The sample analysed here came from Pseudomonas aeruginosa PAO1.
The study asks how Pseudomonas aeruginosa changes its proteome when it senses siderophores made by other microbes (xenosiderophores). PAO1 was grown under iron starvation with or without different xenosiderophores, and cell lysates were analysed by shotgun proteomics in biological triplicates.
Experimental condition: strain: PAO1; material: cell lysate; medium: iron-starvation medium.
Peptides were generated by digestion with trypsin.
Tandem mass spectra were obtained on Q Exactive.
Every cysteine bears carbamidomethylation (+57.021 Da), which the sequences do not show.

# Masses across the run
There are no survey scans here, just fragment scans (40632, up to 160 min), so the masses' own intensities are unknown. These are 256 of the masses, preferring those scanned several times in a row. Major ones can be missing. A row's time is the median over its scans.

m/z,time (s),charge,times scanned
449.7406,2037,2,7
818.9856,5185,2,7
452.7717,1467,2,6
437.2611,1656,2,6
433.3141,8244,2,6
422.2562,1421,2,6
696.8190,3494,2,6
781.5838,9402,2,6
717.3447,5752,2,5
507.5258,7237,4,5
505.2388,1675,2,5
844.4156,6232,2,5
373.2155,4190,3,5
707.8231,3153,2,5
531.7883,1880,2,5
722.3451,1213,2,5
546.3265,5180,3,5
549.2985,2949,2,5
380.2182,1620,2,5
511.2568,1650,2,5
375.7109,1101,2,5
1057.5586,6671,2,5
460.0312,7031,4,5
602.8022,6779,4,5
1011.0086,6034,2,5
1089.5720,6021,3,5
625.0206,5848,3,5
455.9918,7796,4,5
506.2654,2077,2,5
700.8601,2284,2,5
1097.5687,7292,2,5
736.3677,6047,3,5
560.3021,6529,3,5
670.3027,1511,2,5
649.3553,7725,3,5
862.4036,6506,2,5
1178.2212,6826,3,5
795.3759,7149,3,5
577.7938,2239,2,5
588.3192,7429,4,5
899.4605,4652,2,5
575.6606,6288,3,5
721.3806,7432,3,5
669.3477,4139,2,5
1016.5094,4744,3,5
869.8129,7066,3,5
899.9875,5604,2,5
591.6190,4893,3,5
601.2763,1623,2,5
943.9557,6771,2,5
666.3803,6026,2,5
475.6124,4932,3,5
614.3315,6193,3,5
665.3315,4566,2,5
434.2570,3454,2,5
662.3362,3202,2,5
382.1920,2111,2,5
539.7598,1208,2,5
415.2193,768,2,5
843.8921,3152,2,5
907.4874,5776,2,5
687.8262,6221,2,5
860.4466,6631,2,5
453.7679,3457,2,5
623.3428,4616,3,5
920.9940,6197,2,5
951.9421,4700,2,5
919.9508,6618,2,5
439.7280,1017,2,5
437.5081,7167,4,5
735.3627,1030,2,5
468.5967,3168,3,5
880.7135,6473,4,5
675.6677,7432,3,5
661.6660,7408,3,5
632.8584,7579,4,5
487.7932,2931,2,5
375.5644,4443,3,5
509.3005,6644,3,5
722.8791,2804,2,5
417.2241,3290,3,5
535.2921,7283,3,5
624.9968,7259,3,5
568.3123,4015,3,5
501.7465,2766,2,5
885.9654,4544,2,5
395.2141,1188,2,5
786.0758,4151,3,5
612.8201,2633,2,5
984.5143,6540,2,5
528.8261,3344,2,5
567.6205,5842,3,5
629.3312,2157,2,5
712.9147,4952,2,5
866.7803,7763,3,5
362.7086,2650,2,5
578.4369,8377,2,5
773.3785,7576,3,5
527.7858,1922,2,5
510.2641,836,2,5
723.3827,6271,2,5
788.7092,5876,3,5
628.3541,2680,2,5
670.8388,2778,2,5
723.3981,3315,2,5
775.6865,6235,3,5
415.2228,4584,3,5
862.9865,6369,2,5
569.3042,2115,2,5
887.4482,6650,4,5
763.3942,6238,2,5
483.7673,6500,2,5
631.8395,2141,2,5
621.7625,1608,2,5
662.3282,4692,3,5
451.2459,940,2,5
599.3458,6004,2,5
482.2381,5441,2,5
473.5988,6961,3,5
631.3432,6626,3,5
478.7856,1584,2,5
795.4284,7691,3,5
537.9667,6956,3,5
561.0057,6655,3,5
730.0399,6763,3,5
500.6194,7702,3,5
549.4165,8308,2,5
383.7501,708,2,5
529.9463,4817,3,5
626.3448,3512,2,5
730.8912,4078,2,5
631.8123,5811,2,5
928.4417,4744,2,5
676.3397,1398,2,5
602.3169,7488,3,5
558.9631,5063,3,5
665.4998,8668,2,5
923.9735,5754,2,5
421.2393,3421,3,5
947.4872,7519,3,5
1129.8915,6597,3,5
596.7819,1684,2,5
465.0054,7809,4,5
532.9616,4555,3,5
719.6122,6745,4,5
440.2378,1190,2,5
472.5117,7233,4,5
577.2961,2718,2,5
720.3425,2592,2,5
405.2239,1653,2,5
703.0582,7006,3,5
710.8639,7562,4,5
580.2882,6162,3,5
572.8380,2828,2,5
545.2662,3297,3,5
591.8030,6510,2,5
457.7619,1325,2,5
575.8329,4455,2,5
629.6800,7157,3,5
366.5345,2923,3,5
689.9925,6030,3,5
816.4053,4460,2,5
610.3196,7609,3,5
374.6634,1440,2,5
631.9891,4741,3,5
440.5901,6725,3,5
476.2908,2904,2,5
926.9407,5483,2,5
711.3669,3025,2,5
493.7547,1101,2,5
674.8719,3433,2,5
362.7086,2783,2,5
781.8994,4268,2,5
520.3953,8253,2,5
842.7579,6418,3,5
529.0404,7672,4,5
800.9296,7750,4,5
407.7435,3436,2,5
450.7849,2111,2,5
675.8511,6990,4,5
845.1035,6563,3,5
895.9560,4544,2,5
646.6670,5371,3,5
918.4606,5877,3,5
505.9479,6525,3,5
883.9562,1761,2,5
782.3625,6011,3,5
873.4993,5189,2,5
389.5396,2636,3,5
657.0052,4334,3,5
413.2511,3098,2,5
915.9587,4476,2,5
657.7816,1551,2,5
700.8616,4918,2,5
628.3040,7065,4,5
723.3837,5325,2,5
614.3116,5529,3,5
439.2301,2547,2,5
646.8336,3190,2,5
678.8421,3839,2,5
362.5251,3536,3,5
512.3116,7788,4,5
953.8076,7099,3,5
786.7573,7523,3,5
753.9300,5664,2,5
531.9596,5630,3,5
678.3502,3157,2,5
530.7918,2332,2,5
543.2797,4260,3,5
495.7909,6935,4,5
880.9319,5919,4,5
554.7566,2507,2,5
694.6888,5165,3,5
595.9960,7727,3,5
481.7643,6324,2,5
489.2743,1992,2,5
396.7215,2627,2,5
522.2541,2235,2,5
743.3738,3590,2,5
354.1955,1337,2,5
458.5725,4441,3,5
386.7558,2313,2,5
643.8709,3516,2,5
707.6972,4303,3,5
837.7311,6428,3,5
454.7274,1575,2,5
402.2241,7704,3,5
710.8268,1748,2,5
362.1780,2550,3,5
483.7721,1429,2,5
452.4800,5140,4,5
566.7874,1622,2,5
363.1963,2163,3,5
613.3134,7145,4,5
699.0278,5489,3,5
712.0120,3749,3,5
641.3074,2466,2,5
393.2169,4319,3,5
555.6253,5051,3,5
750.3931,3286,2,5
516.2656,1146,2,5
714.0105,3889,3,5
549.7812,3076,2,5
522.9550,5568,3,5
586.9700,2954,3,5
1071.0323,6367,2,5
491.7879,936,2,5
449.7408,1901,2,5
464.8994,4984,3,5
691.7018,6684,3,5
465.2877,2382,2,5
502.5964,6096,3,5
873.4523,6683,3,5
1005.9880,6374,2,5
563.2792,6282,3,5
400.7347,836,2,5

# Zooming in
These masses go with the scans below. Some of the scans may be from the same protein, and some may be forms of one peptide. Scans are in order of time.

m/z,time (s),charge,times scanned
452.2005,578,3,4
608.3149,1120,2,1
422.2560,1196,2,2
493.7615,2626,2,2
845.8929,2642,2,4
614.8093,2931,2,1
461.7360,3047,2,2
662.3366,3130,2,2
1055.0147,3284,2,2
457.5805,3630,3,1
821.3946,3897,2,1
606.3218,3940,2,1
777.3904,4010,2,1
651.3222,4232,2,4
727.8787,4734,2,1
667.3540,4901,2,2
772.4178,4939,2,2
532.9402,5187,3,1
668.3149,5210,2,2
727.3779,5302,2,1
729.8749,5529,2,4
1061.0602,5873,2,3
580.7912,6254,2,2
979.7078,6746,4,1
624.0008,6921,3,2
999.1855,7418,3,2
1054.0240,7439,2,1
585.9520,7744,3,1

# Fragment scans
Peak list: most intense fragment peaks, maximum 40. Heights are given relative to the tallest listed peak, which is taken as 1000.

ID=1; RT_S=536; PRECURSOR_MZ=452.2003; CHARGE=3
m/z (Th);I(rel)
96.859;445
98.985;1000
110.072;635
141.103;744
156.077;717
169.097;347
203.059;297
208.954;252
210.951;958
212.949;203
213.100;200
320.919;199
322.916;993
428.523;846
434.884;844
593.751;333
Annotated peaks: 110.072 is Imm-H, 141.103 is a2, 156.077 is y1, 169.097 is b2, 213.100 is y2, 428.523 is y12+++, 593.751 is y11++
Best hit: APAEQGGHEQHGH
Estimated confidence: 90%

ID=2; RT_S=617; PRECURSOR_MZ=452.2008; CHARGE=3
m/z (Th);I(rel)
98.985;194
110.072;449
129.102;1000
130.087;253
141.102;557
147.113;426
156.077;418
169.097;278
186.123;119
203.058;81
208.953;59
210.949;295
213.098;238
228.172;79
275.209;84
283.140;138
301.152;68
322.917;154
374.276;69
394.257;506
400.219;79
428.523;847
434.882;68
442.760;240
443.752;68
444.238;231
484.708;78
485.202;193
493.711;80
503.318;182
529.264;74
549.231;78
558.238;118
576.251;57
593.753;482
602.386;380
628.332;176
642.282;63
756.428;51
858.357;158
The same precursor as scan 1. Shared peaks include scan 1's b2, y1, y2, y11++ and y12+++.
Annotated peaks: 110.072 is Imm-H, 141.102 is a2, 156.077 is y1, 169.097 is b2, 213.098 is y2, 428.523 is y12+++, 484.708 is y9-H2O++, 485.202 is y9-NH3++, 493.711 is y9++, 549.231 is y10-H2O++, 558.238 is y10++, 593.753 is y11++, 642.282 is y12++, 858.357 is y8
Best hit: APAEQGGHEQHGH
Estimated confidence: 99%

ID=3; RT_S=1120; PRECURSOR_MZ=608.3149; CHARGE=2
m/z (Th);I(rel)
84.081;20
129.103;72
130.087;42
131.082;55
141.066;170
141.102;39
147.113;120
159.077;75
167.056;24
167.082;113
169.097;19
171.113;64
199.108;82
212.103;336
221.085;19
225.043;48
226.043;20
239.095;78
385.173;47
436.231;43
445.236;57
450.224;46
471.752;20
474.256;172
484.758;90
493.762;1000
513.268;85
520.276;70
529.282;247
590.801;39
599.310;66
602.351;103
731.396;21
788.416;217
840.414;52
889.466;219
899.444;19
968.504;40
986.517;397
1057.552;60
Annotated peaks: 84.081 is Imm-K-NH3, 129.103 is y1-H2O, 130.087 is y1-NH3, 131.082 is a2, 141.066 is b2-H2O, 141.102 is internal-AP-CO, 147.113 is y1, 159.077 is b2, 169.097 is internal-AP, 171.113 is internal-PT-CO, 199.108 is internal-PT, 212.103 is b3-H2O, 385.173 is internal-PTGE, 436.231 is y8-H2O++, 445.236 is y8++, 474.256 is y4, 484.758 is y9-H2O++, 493.762 is y9++, 513.268 is internal-PTGEK, 520.276 is y10-H2O++, 529.282 is y10++, 599.310 is precursor-H2O++, 602.351 is y5, 731.396 is y6, 788.416 is y7, 889.466 is y8, 968.504 is y9-H2O, 986.517 is y9, 1057.552 is y10
Best hit: GTAPTGEKPTEK
Estimated confidence: 99%

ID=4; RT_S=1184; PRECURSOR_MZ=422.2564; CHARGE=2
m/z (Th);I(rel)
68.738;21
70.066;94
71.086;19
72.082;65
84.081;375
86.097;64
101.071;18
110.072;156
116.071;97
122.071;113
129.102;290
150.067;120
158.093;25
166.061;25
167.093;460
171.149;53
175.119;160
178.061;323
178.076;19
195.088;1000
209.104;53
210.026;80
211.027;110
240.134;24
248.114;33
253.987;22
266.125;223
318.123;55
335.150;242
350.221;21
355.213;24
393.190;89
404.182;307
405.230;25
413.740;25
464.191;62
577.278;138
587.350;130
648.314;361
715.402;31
Annotated peaks: 72.082 is Imm-V, 84.081 is Imm-K-NH3, 86.097 is Imm-L/I, 101.071 is Imm-Q, 158.093 is y1-NH3, 175.119 is y1, 240.134 is b2-NH3, 413.740 is precursor-NH3++, 587.350 is y5, 715.402 is y6
Best hit: KQAVLER
Estimated confidence: 45%
Alternative assignments: KQAVIER, 25%
The I/L forms fit the peaks equally well.
Likely interfering peptide: GHALECR, charge 2, m/z 421.70; its peaks: 195.088 is b2, 266.125 is b3, 335.150 is y2, 464.191 is y3, 577.278 is y4, 648.314 is y5

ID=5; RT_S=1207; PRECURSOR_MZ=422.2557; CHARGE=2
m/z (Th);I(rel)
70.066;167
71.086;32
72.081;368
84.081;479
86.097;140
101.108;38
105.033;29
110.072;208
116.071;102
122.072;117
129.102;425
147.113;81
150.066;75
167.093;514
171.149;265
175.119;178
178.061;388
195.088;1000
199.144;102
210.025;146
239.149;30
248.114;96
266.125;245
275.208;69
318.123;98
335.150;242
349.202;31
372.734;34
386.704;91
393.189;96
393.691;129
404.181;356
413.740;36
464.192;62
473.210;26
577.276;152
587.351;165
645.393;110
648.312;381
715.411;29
Annotated peaks: 72.081 is Imm-V, 84.081 is Imm-K-NH3, 86.097 is Imm-L/I, 101.108 is a1, 175.119 is y1, 239.149 is b2-H2O, 349.202 is y6-H2O++, 413.740 is precursor-NH3++, 587.351 is y5, 715.411 is y6
Best hit: KQAVLER
Estimated confidence: 35%
Alternative assignments: KQAVIER, 20%
The I/L forms fit the peaks equally well.
Likely interfering peptide: GHALECR, charge 2, m/z 421.70; its peaks: 195.088 is b2, 266.125 is b3, 335.150 is y2, 464.192 is y3, 577.276 is y4, 648.312 is y5

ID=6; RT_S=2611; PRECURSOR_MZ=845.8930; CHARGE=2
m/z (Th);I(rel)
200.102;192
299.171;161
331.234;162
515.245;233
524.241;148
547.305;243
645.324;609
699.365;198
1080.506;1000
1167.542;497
Annotated peaks: 524.241 is b5, 1080.506 is y10, 1167.542 is y11
Best hit: EAVSHSPSAFNSQSSR
Estimated confidence: 60%

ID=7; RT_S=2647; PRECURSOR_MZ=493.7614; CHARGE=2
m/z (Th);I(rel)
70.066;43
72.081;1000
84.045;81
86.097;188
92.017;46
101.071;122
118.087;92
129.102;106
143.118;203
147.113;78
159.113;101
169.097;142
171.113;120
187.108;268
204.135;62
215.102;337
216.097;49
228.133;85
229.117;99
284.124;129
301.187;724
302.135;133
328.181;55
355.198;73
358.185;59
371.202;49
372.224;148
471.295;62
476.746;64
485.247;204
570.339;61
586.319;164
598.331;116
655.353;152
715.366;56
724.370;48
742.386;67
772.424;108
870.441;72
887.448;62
Annotated peaks: 70.066 is Imm-P, 72.081 is Imm-V, 129.102 is y1-H2O, 143.118 is internal-VA-CO, 147.113 is y1, 169.097 is internal-AP, 171.113 is internal-VA, 187.108 is a2, 204.135 is y2, 215.102 is b2, 284.124 is b3-H2O, 301.187 is y3, 302.135 is b3, 355.198 is y4-NH3, 372.224 is y4, 471.295 is y5, 485.247 is precursor-NH3++, 586.319 is y6, 772.424 is y8, 887.448 is y9
Best hit: VDSVDVAPGK
Estimated confidence: 99%
Likely interfering peptide: RAEQLGSQV, charge 2, m/z 494.26; its peaks: 118.087 is y1, 598.331 is b5, 655.353 is b6, 742.386 is b7, 870.441 is b8

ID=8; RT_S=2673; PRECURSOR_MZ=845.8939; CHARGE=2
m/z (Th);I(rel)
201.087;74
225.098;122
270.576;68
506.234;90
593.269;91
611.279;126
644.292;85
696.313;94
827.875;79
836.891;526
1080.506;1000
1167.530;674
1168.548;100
Annotated peaks: 201.087 is b2, 225.098 is internal-SH, 506.234 is b5-H2O, 593.269 is b6-H2O, 611.279 is b6, 644.292 is y12-NH3++, 696.313 is y13++, 836.891 is precursor-H2O++, 1080.506 is y10, 1167.530 is y11
Best hit: EAVSHSPSAFNSQSSR
Estimated confidence: 90%

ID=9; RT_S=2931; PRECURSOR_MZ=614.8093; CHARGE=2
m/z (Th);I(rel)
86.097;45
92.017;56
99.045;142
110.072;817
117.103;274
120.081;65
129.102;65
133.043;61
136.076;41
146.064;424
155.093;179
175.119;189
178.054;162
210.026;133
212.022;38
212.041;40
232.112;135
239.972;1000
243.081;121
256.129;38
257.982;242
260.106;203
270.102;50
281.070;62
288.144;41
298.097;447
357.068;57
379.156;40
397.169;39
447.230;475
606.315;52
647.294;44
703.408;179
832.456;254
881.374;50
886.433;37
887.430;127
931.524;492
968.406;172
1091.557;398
Annotated peaks: 86.097 is Imm-L/I, 110.072 is Imm-H, 133.043 is Imm-C(cam), 175.119 is y1, 270.102 is a2, 298.097 is b2, 379.156 is b3-H2O, 397.169 is b3, 703.408 is y6, 832.456 is y7, 931.524 is y8, 1091.557 is y9
Best hit: HCVETVNTIR
Estimated confidence: 99%

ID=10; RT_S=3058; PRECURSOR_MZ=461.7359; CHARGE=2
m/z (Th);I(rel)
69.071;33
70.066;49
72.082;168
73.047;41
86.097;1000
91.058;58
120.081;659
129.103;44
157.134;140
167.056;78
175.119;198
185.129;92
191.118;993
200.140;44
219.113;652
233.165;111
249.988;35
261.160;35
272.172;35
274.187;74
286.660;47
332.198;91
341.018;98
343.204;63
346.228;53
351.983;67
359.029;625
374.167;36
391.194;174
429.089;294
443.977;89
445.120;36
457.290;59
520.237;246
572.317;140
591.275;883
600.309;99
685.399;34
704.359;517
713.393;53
Annotated peaks: 86.097 is Imm-L/I, 120.081 is Imm-F, 157.134 is internal-IA-CO, 175.119 is y1, 185.129 is internal-IA, 191.118 is a2, 219.113 is b2, 233.165 is internal-FI-CO, 261.160 is internal-FI, 332.198 is b3, 374.167 is y3-NH3, 391.194 is y3, 520.237 is y4, 591.275 is y5, 704.359 is y6
Best hit: AFIAESER
Estimated confidence: 99%

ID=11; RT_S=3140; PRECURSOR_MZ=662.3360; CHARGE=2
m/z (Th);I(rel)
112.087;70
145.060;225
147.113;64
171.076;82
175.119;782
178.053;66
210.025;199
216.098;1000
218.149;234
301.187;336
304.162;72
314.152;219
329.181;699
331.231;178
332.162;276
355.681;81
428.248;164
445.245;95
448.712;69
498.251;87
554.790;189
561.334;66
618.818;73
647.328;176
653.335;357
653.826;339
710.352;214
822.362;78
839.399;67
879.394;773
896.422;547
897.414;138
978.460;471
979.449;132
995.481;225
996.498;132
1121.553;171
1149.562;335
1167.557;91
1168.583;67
Annotated peaks: nothing assigned
Best hit: no reliable match

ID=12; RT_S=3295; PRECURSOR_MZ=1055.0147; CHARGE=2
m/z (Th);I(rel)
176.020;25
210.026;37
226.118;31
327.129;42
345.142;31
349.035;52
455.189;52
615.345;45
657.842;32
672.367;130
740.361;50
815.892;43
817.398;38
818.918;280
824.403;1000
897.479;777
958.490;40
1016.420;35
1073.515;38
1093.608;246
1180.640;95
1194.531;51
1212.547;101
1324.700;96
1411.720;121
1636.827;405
Annotated peaks: 226.118 is internal-QP, 327.129 is b4-H2O, 345.142 is b4, 455.189 is b5-H2O, 615.345 is y7, 672.367 is y8, 818.918 is y18++, 897.479 is y10, 1016.420 is b11, 1093.608 is y12, 1180.640 is y13, 1194.531 is b13-H2O, 1212.547 is b13, 1411.720 is y16, 1636.827 is y18
Best hit: ADGTQPQSGSSPVPQGPAGATAK
Estimated confidence: 90%

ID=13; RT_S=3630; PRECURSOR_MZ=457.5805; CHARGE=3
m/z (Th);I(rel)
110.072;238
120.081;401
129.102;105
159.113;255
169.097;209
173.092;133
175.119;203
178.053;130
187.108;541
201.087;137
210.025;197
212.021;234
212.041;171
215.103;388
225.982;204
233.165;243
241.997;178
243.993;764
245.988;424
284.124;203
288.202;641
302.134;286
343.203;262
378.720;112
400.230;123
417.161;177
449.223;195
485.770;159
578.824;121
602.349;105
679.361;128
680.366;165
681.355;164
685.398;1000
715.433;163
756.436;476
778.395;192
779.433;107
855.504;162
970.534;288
Against scan 7, the neutral mass is about 384.21 Da heavier. Shared peaks include scan 7's b2 and b3. Shifted by that mass: scan 7's y3 to 685.398 (y6 here), y4 to 756.436 (y7 here), y5 to 855.504 (y8 here), y6 to 970.534 (y9 here).
Annotated peaks: 169.097 is internal-AP, 175.119 is y1, 187.108 is a2, 215.103 is b2, 284.124 is b3-H2O, 288.202 is y2, 302.134 is b3, 343.203 is y6++, 378.720 is y7++, 417.161 is internal-DSVD, 485.770 is y9++, 578.824 is y11++, 685.398 is y6, 756.436 is y7, 855.504 is y8, 970.534 is y9
Best hit: VDSVDVAPGKDLR
Estimated confidence: 99%

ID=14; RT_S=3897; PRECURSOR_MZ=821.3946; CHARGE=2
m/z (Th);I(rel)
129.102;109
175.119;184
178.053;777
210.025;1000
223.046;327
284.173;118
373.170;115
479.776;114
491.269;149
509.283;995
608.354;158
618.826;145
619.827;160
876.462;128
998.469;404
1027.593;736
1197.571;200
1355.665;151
Annotated peaks: 129.102 is y1-H2O, 284.173 is y2, 373.170 is b4, 491.269 is y4-H2O, 509.283 is y4, 608.354 is y5, 998.469 is y9, 1197.571 is y11
Best hit: DGISAAQMSGDVPQHK with an M+1 precursor
Estimated confidence: 90%

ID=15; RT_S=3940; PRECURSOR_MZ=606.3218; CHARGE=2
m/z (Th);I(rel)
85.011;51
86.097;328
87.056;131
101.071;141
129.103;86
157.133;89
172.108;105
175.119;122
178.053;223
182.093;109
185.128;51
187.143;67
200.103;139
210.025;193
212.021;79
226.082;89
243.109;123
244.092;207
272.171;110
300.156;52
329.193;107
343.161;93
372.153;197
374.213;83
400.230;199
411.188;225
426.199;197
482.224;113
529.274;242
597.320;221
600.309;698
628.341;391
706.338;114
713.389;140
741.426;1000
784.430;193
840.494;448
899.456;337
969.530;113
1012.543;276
Annotated peaks: 86.097 is Imm-L/I, 87.056 is Imm-N, 101.071 is a2, 175.119 is y1, 226.082 is b3-NH3, 243.109 is b3, 244.092 is internal-NE, 272.171 is y2, 300.156 is internal-VEA, 329.193 is y3, 343.161 is internal-NEV, 372.153 is b4, 400.230 is y4, 529.274 is y5, 597.320 is precursor-H2O++, 628.341 is y6, 741.426 is y7, 840.494 is y8, 969.530 is y9
Best hit: GANEVLVEAGPR
Estimated confidence: 99%

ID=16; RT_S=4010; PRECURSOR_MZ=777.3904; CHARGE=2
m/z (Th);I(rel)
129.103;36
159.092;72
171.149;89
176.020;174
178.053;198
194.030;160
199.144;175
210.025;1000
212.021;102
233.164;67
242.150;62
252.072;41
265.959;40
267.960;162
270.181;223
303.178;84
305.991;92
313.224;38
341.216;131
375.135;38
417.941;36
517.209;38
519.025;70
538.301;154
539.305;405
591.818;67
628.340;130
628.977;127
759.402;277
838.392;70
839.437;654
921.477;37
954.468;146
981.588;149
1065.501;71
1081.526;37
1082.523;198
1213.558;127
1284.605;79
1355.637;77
Annotated peaks: 171.149 is a2, 199.144 is b2, 242.150 is internal-VAA, 270.181 is b3, 303.178 is y3, 313.224 is a4, 341.216 is b4, 375.135 is internal-MQD, 628.340 is y6, 839.437 is y8, 954.468 is y9, 1065.501 is y10-NH3, 1082.523 is y10, 1213.558 is y11, 1284.605 is y12, 1355.637 is y13
Best hit: VVAAMQDPNPEVAGR
Estimated confidence: 99%

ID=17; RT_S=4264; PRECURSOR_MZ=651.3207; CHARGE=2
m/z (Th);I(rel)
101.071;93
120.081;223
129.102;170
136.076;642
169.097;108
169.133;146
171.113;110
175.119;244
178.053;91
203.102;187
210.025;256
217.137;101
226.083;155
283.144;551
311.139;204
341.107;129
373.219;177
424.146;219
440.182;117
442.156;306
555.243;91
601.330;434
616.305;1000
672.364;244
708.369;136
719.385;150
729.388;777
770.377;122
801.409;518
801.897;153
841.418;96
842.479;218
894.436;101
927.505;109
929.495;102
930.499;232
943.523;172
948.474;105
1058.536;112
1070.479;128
Annotated peaks: 175.119 is y1, 226.083 is b2-H2O, 341.107 is b3-H2O, 373.219 is y3, 442.156 is b4-H2O, 555.243 is b5-H2O, 616.305 is y6, 729.388 is y7, 842.479 is y8, 943.523 is y9
Best hit: ENDTLLGADTPR
Estimated confidence: 99%

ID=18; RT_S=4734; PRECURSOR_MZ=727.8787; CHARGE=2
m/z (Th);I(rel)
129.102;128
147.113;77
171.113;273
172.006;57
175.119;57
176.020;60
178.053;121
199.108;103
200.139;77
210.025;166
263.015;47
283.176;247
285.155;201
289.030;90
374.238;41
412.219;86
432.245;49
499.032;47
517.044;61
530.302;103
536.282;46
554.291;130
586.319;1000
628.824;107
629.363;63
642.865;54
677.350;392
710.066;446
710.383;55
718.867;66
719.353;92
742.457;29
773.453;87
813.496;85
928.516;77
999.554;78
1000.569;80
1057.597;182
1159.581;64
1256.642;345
Annotated peaks: 171.113 is a2, 175.119 is y1, 199.108 is b2, 530.302 is y6, 628.824 is y13++, 629.363 is y7, 677.350 is y14++, 718.867 is precursor-H2O++, 719.353 is precursor-NH3++, 742.457 is y8, 813.496 is y9, 928.516 is y10, 999.554 is y11, 1159.581 is y12, 1256.642 is y13
Best hit: TPPCADALVGAGVAR
Estimated confidence: 99%
Likely interfering peptide: VANLGNLGDKVNIK, charge 2, m/z 727.92; its peaks: 147.113 is y1, 285.155 is b3, 374.238 is y3, 773.453 is y7, 1057.597 is y10

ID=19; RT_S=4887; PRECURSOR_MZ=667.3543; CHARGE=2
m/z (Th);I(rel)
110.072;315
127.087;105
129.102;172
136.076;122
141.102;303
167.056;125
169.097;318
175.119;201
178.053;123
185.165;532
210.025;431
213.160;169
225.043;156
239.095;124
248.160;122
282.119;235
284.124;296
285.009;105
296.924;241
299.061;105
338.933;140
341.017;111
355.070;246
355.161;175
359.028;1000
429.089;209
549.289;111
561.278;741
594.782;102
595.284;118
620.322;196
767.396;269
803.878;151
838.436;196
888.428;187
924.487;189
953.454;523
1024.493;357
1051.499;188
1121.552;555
Annotated peaks: 129.102 is y1-H2O, 185.165 is a2, 213.160 is b2, 248.160 is y2, 284.124 is internal-PAD, 355.161 is internal-PADA, 549.289 is y5, 561.278 is y11++, 620.322 is y6, 767.396 is y7, 838.436 is y8, 953.454 is y9, 1024.493 is y10, 1121.552 is y11
Best hit: IVPADAFAATETK
Estimated confidence: 99%

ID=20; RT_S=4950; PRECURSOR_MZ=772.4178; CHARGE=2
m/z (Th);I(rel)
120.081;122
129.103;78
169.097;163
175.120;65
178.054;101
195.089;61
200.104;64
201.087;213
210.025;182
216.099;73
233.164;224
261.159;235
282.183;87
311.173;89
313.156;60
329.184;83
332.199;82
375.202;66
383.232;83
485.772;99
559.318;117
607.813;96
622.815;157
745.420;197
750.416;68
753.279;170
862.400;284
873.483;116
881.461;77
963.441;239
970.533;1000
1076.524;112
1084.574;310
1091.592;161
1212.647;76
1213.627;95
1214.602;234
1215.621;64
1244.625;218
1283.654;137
Annotated peaks: 120.081 is Imm-F, 175.120 is y1, 200.104 is internal-AQ, 201.087 is internal-AE, 216.099 is internal-QS, 233.164 is a2, 261.159 is b2, 332.199 is b3, 375.202 is y3, 485.772 is y9++, 559.318 is y5, 745.420 is y7, 873.483 is y8, 970.533 is y9, 1084.574 is y10, 1212.647 is y11, 1283.654 is y12
Best hit: FLAQNPQSVALAER
Estimated confidence: 99%

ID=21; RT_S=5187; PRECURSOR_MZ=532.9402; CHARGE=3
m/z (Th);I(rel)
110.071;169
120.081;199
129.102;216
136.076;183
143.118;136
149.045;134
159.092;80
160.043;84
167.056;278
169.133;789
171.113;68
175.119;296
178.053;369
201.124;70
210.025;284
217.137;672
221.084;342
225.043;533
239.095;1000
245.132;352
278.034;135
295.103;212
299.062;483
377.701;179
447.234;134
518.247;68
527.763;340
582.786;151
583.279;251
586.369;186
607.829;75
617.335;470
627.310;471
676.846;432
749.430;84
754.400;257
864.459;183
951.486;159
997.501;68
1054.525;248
Annotated peaks: 110.071 is Imm-H, 143.118 is internal-VA-CO, 159.092 is Imm-W, 171.113 is internal-VA, 175.119 is y1, 217.137 is a2, 245.132 is b2, 377.701 is y7++, 447.234 is y4, 527.763 is y10++, 582.786 is y11-H2O++, 583.279 is y11-NH3++, 617.335 is y6, 627.310 is y12++, 676.846 is y13++, 754.400 is y7, 997.501 is y9, 1054.525 is y10
Best hit: LMVAQGGWHGLGNTR
Estimated confidence: 99%

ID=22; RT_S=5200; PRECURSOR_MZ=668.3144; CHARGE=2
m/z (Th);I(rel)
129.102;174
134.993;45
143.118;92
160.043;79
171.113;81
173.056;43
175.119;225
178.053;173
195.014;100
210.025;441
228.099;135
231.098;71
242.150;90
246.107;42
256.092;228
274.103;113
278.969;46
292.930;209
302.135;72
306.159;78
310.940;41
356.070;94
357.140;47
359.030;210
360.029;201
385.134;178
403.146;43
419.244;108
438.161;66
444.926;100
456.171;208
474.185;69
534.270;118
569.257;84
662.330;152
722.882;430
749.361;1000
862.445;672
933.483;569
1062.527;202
Annotated peaks: 173.056 is b2, 175.119 is y1, 231.098 is internal-TE, 246.107 is a3, 256.092 is b3-H2O, 274.103 is b3, 302.135 is internal-TEA, 306.159 is y2, 385.134 is b4-H2O, 403.146 is b4, 419.244 is y3, 456.171 is b5-H2O, 474.185 is b5, 534.270 is y4, 569.257 is b6-H2O, 662.330 is y5, 749.361 is y6, 862.445 is y7, 933.483 is y8, 1062.527 is y9
Best hit: DGTEALSQDIMR
Estimated confidence: 99%

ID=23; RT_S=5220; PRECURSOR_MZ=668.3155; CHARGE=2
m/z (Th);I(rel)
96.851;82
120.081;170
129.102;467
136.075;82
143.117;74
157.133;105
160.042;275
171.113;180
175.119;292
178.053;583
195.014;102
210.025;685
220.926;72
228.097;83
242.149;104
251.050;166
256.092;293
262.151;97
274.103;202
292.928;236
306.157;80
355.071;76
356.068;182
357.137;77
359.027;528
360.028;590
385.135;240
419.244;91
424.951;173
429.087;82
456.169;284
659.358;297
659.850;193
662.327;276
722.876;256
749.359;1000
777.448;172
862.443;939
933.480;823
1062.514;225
Same precursor as scan 22 and at about the same time. Shared peaks include scan 22's y1, y2, y3, y5, y6, y7, y8 and y9.
Annotated peaks: 175.119 is y1, 256.092 is b3-H2O, 274.103 is b3, 306.157 is y2, 385.135 is b4-H2O, 419.244 is y3, 456.169 is b5-H2O, 662.327 is y5, 749.359 is y6, 862.443 is y7, 933.480 is y8, 1062.514 is y9
Best hit: DGTEALSQDIMR
Estimated confidence: 99%

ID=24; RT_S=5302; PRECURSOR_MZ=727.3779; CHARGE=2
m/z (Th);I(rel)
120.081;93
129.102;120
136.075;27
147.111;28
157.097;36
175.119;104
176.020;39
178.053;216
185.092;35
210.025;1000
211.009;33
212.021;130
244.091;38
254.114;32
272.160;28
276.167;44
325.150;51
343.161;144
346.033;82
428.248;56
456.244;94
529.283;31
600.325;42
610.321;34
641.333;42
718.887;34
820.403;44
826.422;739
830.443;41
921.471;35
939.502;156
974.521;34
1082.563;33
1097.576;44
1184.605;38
Annotated peaks: 175.119 is y1, 272.160 is internal-SAL, 343.161 is internal-PSSA, 456.244 is internal-PSSAL, 529.283 is y4, 600.325 is y5, 610.321 is b7-H2O, 641.333 is y12++, 826.422 is y7, 939.502 is y8, 1097.576 is y10, 1184.605 is y11
Best hit: ATPSSALPEAPAWR
Estimated confidence: 99%

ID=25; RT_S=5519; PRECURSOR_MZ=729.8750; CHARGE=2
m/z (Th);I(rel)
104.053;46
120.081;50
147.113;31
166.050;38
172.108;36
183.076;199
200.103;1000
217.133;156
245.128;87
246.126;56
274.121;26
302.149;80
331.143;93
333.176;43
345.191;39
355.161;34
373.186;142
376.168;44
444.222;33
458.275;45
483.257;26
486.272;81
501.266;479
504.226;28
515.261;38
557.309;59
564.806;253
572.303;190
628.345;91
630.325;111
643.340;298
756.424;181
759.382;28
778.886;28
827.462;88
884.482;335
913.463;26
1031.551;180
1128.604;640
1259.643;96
Annotated peaks: 104.053 is Imm-M, 120.081 is Imm-F, 147.113 is y1, 172.108 is a2, 183.076 is b2-NH3, 200.103 is b2, 217.133 is internal-PF-CO, 245.128 is internal-PF, 302.149 is internal-PFG, 331.143 is b3, 333.176 is y3, 355.161 is internal-PAGE, 373.186 is internal-PFGA, 376.168 is internal-MPF, 483.257 is y5-H2O, 486.272 is internal-PFGAI, 501.266 is y5, 504.226 is internal-QMPF, 557.309 is internal-PFGAIA, 564.806 is y12++, 572.303 is y6, 630.325 is y13++, 643.340 is y7, 756.424 is y8, 827.462 is y9, 884.482 is y10, 1031.551 is y11, 1128.604 is y12, 1259.643 is y13
Best hit: AQMPFGAIAAPAGEK
Estimated confidence: 99%

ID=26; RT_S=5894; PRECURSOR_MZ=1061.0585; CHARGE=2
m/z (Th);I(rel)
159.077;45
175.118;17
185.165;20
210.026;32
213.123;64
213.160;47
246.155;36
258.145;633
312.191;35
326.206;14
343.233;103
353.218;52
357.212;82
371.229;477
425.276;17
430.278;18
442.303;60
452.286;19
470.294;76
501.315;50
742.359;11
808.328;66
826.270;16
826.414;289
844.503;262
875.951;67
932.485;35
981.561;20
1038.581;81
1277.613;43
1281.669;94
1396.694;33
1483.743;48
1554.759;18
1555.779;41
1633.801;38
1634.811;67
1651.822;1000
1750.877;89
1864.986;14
Annotated peaks: 159.077 is b2, 175.118 is y1, 185.165 is internal-VI-CO, 213.160 is internal-VI, 246.155 is y2, 258.145 is b3, 343.233 is a4, 353.218 is b4-H2O, 371.229 is b4, 430.278 is y4, 442.303 is a5, 452.286 is b5-H2O, 470.294 is b5, 501.315 is y5, 742.359 is y14++, 826.414 is y16++, 844.503 is y8, 875.951 is y17++, 932.485 is y18++, 981.561 is y9, 1038.581 is y10, 1277.613 is b13, 1281.669 is y12, 1396.694 is y13, 1483.743 is y14, 1554.759 is y15, 1633.801 is y16-H2O, 1634.811 is y16-NH3, 1651.822 is y16, 1750.877 is y17
Best hit: SAVIVPASDNEGHPFVAALAR
Estimated confidence: 99%

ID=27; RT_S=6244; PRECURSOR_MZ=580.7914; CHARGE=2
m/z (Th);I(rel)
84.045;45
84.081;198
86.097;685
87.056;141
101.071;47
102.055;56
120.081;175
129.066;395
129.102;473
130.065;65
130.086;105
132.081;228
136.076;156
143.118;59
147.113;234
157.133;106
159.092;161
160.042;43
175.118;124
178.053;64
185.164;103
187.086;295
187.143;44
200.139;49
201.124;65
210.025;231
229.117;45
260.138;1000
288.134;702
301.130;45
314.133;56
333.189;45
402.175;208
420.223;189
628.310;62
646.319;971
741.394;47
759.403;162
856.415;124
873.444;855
Annotated peaks: 84.045 is Imm-E-H2O, 84.081 is Imm-K-NH3, 86.097 is Imm-L/I, 87.056 is Imm-N, 102.055 is Imm-E, 129.102 is y1-H2O, 130.086 is y1-NH3, 147.113 is y1, 159.092 is Imm-W, 260.138 is a2, 288.134 is b2, 301.130 is internal-WN, 314.133 is internal-PES, 333.189 is y2, 402.175 is b3, 420.223 is y3, 628.310 is y5-H2O, 646.319 is y5, 741.394 is y6-H2O, 759.403 is y6, 856.415 is y7-NH3, 873.444 is y7
Best hit: TWNLPESWK
Estimated confidence: 99%

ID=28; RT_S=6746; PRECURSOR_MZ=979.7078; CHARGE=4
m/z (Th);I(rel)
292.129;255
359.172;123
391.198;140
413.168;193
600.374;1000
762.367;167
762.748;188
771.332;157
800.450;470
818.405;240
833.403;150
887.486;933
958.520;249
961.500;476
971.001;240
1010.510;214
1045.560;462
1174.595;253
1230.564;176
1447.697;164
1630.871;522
Annotated peaks: nothing assigned
Best hit: unidentified
Part of the spectrum fits: YQVEALNPEGEPFNPEQHQAMAMQESASAEPGSVLK, charge 4, m/z 979.21; its peaks: 292.129 is b2, 391.198 is b3, 600.374 is y6, 800.450 is y8, 818.405 is b7, 887.486 is y9, 958.520 is y10, 1174.595 is y12, 1230.564 is b11

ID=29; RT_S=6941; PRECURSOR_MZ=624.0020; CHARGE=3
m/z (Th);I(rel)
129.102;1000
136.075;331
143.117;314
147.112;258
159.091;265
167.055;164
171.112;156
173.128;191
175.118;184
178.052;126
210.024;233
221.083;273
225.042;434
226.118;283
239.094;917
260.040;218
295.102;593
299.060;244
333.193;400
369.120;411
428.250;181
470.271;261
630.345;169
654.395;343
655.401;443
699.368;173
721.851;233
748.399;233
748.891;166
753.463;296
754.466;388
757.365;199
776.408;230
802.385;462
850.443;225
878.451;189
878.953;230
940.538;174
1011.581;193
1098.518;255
Annotated peaks: 129.102 is y1-H2O, 143.117 is a2, 147.112 is y1, 159.091 is Imm-W, 171.112 is b2, 333.193 is y2, 428.250 is b4, 802.385 is y6, 850.443 is y15++
Best hit: AVKELAAEAGKPAWDWK
Estimated confidence: 85%

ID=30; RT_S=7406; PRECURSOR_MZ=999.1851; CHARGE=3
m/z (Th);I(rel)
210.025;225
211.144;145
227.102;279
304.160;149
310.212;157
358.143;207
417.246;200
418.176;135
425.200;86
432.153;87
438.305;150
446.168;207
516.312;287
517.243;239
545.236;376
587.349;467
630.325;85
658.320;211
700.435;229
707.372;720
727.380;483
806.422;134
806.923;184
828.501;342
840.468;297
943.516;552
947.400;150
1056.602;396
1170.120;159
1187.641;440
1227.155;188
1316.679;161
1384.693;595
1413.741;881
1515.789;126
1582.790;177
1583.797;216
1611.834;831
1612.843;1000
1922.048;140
Annotated peaks: 211.144 is internal-PL, 227.102 is internal-PE, 304.160 is y2, 310.212 is internal-PLV, 358.143 is internal-PEM, 417.246 is y3, 418.176 is a4, 425.200 is internal-PTPE, 432.153 is internal-GCDV, 438.305 is internal-KPLV, 446.168 is b4, 516.312 is y4, 517.243 is a5, 545.236 is b5, 587.349 is y5, 630.325 is a6, 658.320 is b6, 700.435 is y6, 707.372 is y12++, 806.422 is y14++, 806.923 is y14++ isotope, 943.516 is y8, 947.400 is b8, 1056.602 is y9, 1187.641 is y10, 1316.679 is y11, 1384.693 is b12, 1413.741 is y12, 1582.790 is b14, 1583.797 is b14 isotope, 1611.834 is y14, 1612.843 is y14 isotope
Best hit: LGCDVICEKPLVPTPEMLDQLAVIER
Estimated confidence: 99%

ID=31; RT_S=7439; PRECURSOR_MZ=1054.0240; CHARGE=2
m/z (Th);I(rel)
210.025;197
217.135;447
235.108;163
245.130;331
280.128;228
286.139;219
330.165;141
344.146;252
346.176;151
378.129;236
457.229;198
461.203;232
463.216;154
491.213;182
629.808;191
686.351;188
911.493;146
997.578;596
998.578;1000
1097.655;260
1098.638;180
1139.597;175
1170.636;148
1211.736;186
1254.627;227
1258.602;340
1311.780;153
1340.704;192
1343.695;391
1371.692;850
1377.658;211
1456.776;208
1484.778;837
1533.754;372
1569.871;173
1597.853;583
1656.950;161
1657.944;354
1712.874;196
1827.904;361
Annotated peaks: 217.135 is a2, 245.130 is b2, 280.128 is y3, 286.139 is internal-DLG, 330.165 is internal-LTD, 344.146 is internal-LDD, 346.176 is b3, 378.129 is internal-DDF, 457.229 is internal-LLDD, 461.203 is b4, 491.213 is internal-LDDF, 629.808 is b11++, 686.351 is b12++, 1258.602 is b11, 1343.695 is a12, 1371.692 is b12, 1377.658 is y12, 1456.776 is a13, 1484.778 is b13, 1533.754 is y14, 1597.853 is b14, 1712.874 is b15, 1827.904 is b16
Best hit: MLTDLGVERENILLDDFGG
Estimated confidence: 99%

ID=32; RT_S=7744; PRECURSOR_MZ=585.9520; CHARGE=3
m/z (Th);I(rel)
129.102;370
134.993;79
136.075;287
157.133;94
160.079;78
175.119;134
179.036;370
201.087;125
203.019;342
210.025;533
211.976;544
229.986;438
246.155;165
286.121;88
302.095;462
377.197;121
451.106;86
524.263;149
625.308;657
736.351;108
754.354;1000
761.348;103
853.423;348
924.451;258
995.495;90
Annotated peaks: 175.119 is y1, 201.087 is internal-AE, 246.155 is y2, 286.121 is b3-H2O, 377.197 is y3, 524.263 is y4, 625.308 is y5, 736.351 is y6-H2O, 754.354 is y6, 761.348 is b8, 853.423 is y7, 924.451 is y8, 995.495 is y9
Best hit: MTASGIAEAAVETFMAR
Estimated confidence: 99%

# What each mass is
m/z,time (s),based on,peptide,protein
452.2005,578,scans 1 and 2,APAEQGGHEQHGH,Copper chaperone PCu(A)C (Q9HXL0)
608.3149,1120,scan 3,GTAPTGEKPTEK,a variant or close relative of rhlB
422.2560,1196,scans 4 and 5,KQAVLER (only a guess),"obg, if the peptide is right"
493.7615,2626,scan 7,VDSVDVAPGK,Copper chaperone PCu(A)C (Q9HXL0)
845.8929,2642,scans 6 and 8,EAVSHSPSAFNSQSSR,Nitroreductase domain-containing protein (Q9I0R1)
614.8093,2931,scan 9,HCVETVNTIR,wbpB
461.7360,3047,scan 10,AFIAESER,Nitroreductase domain-containing protein (Q9I0R1)
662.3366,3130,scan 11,unknown,-
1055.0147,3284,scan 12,ADGTQPQSGSSPVPQGPAGATAK,rhlB
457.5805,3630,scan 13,VDSVDVAPGKDLR,Copper chaperone PCu(A)C (Q9HXL0)
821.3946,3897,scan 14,DGISAAQMSGDVPQHK with an M+1 precursor,rhlB
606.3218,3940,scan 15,GANEVLVEAGPR,ribD
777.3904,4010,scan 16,VVAAMQDPNPEVAGR,ribD
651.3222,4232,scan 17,ENDTLLGADTPR,Copper chaperone PCu(A)C (Q9HXL0)
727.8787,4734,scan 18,TPPCADALVGAGVAR,ribD
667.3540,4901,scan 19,IVPADAFAATETK,Nitroreductase domain-containing protein (Q9I0R1)
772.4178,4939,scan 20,FLAQNPQSVALAER,Aminotransferase class III-fold pyridoxal phosphate-dependent enzyme (A0A081HHP9)
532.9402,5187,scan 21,LMVAQGGWHGLGNTR,obg
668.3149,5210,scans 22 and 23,DGTEALSQDIMR,obg
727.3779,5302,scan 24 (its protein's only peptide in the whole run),ATPSSALPEAPAWR,Glutathione hydrolase proenzyme (Q9I6D3) (rests on one peptide)
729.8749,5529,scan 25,AQMPFGAIAAPAGEK,Nitroreductase domain-containing protein (Q9I0R1)
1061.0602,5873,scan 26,SAVIVPASDNEGHPFVAALAR,wbpB
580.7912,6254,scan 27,TWNLPESWK,Nitroreductase domain-containing protein (Q9I0R1)
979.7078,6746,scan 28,unknown,-
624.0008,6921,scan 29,AVKELAAEAGKPAWDWK,-
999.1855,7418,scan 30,LGCDVICEKPLVPTPEMLDQLAVIER,wbpB
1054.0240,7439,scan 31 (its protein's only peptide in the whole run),MLTDLGVERENILLDDFGG,nqrF (rests on one peptide)
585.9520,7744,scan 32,MTASGIAEAAVETFMAR,Aminotransferase class III-fold pyridoxal phosphate-dependent enzyme (A0A081HHP9)

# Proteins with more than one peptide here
- Scans 1, 2, 7, 13 and 17: 4 peptides of Copper chaperone PCu(A)C (PA3785, Q9HXL0). These scans cover residues 57-68, 89-101 and 146-158 of its 158 residues.
- Scans 3, 12 and 14: 3 peptides of ATP-dependent RNA helicase RhlB (rhlB, A0ABD7K5H2) or of its close relatives.
- Scans 8, 10, 19, 25 and 27: 5 peptides of Nitroreductase domain-containing protein (PA2575, Q9I0R1). These scans cover residues 35-50, 73-85, 161-169 and 172-194 of its 200 residues. Scan 6 may belong here too.
- Scans 9, 26 and 30: 3 peptides of UDP-N-acetyl-2-amino-2-deoxy-D-glucuronate oxidase (wbpB, G3XD23). These scans cover residues 94-119 and 286-316 of its 316 residues.
- Scans 15, 16 and 18: 3 peptides of Riboflavin biosynthesis protein RibD (ribD, Q9HWX2). These scans cover residues 83-112 and 295-306 of its 373 residues.
- Scans 20 and 32: 2 peptides of Aminotransferase class III-fold pyridoxal phosphate-dependent enzyme (GUL26_24500, A0A081HHP9). These scans cover residues 1-17 and 22-35 of its 464 residues.
- Scans 21, 22 and 23: 2 peptides of GTPase Obg (obg, Q9HVL8). These scans cover residues 115-129 and 320-331 of its 406 residues. Scans 4 and 5 may belong here too.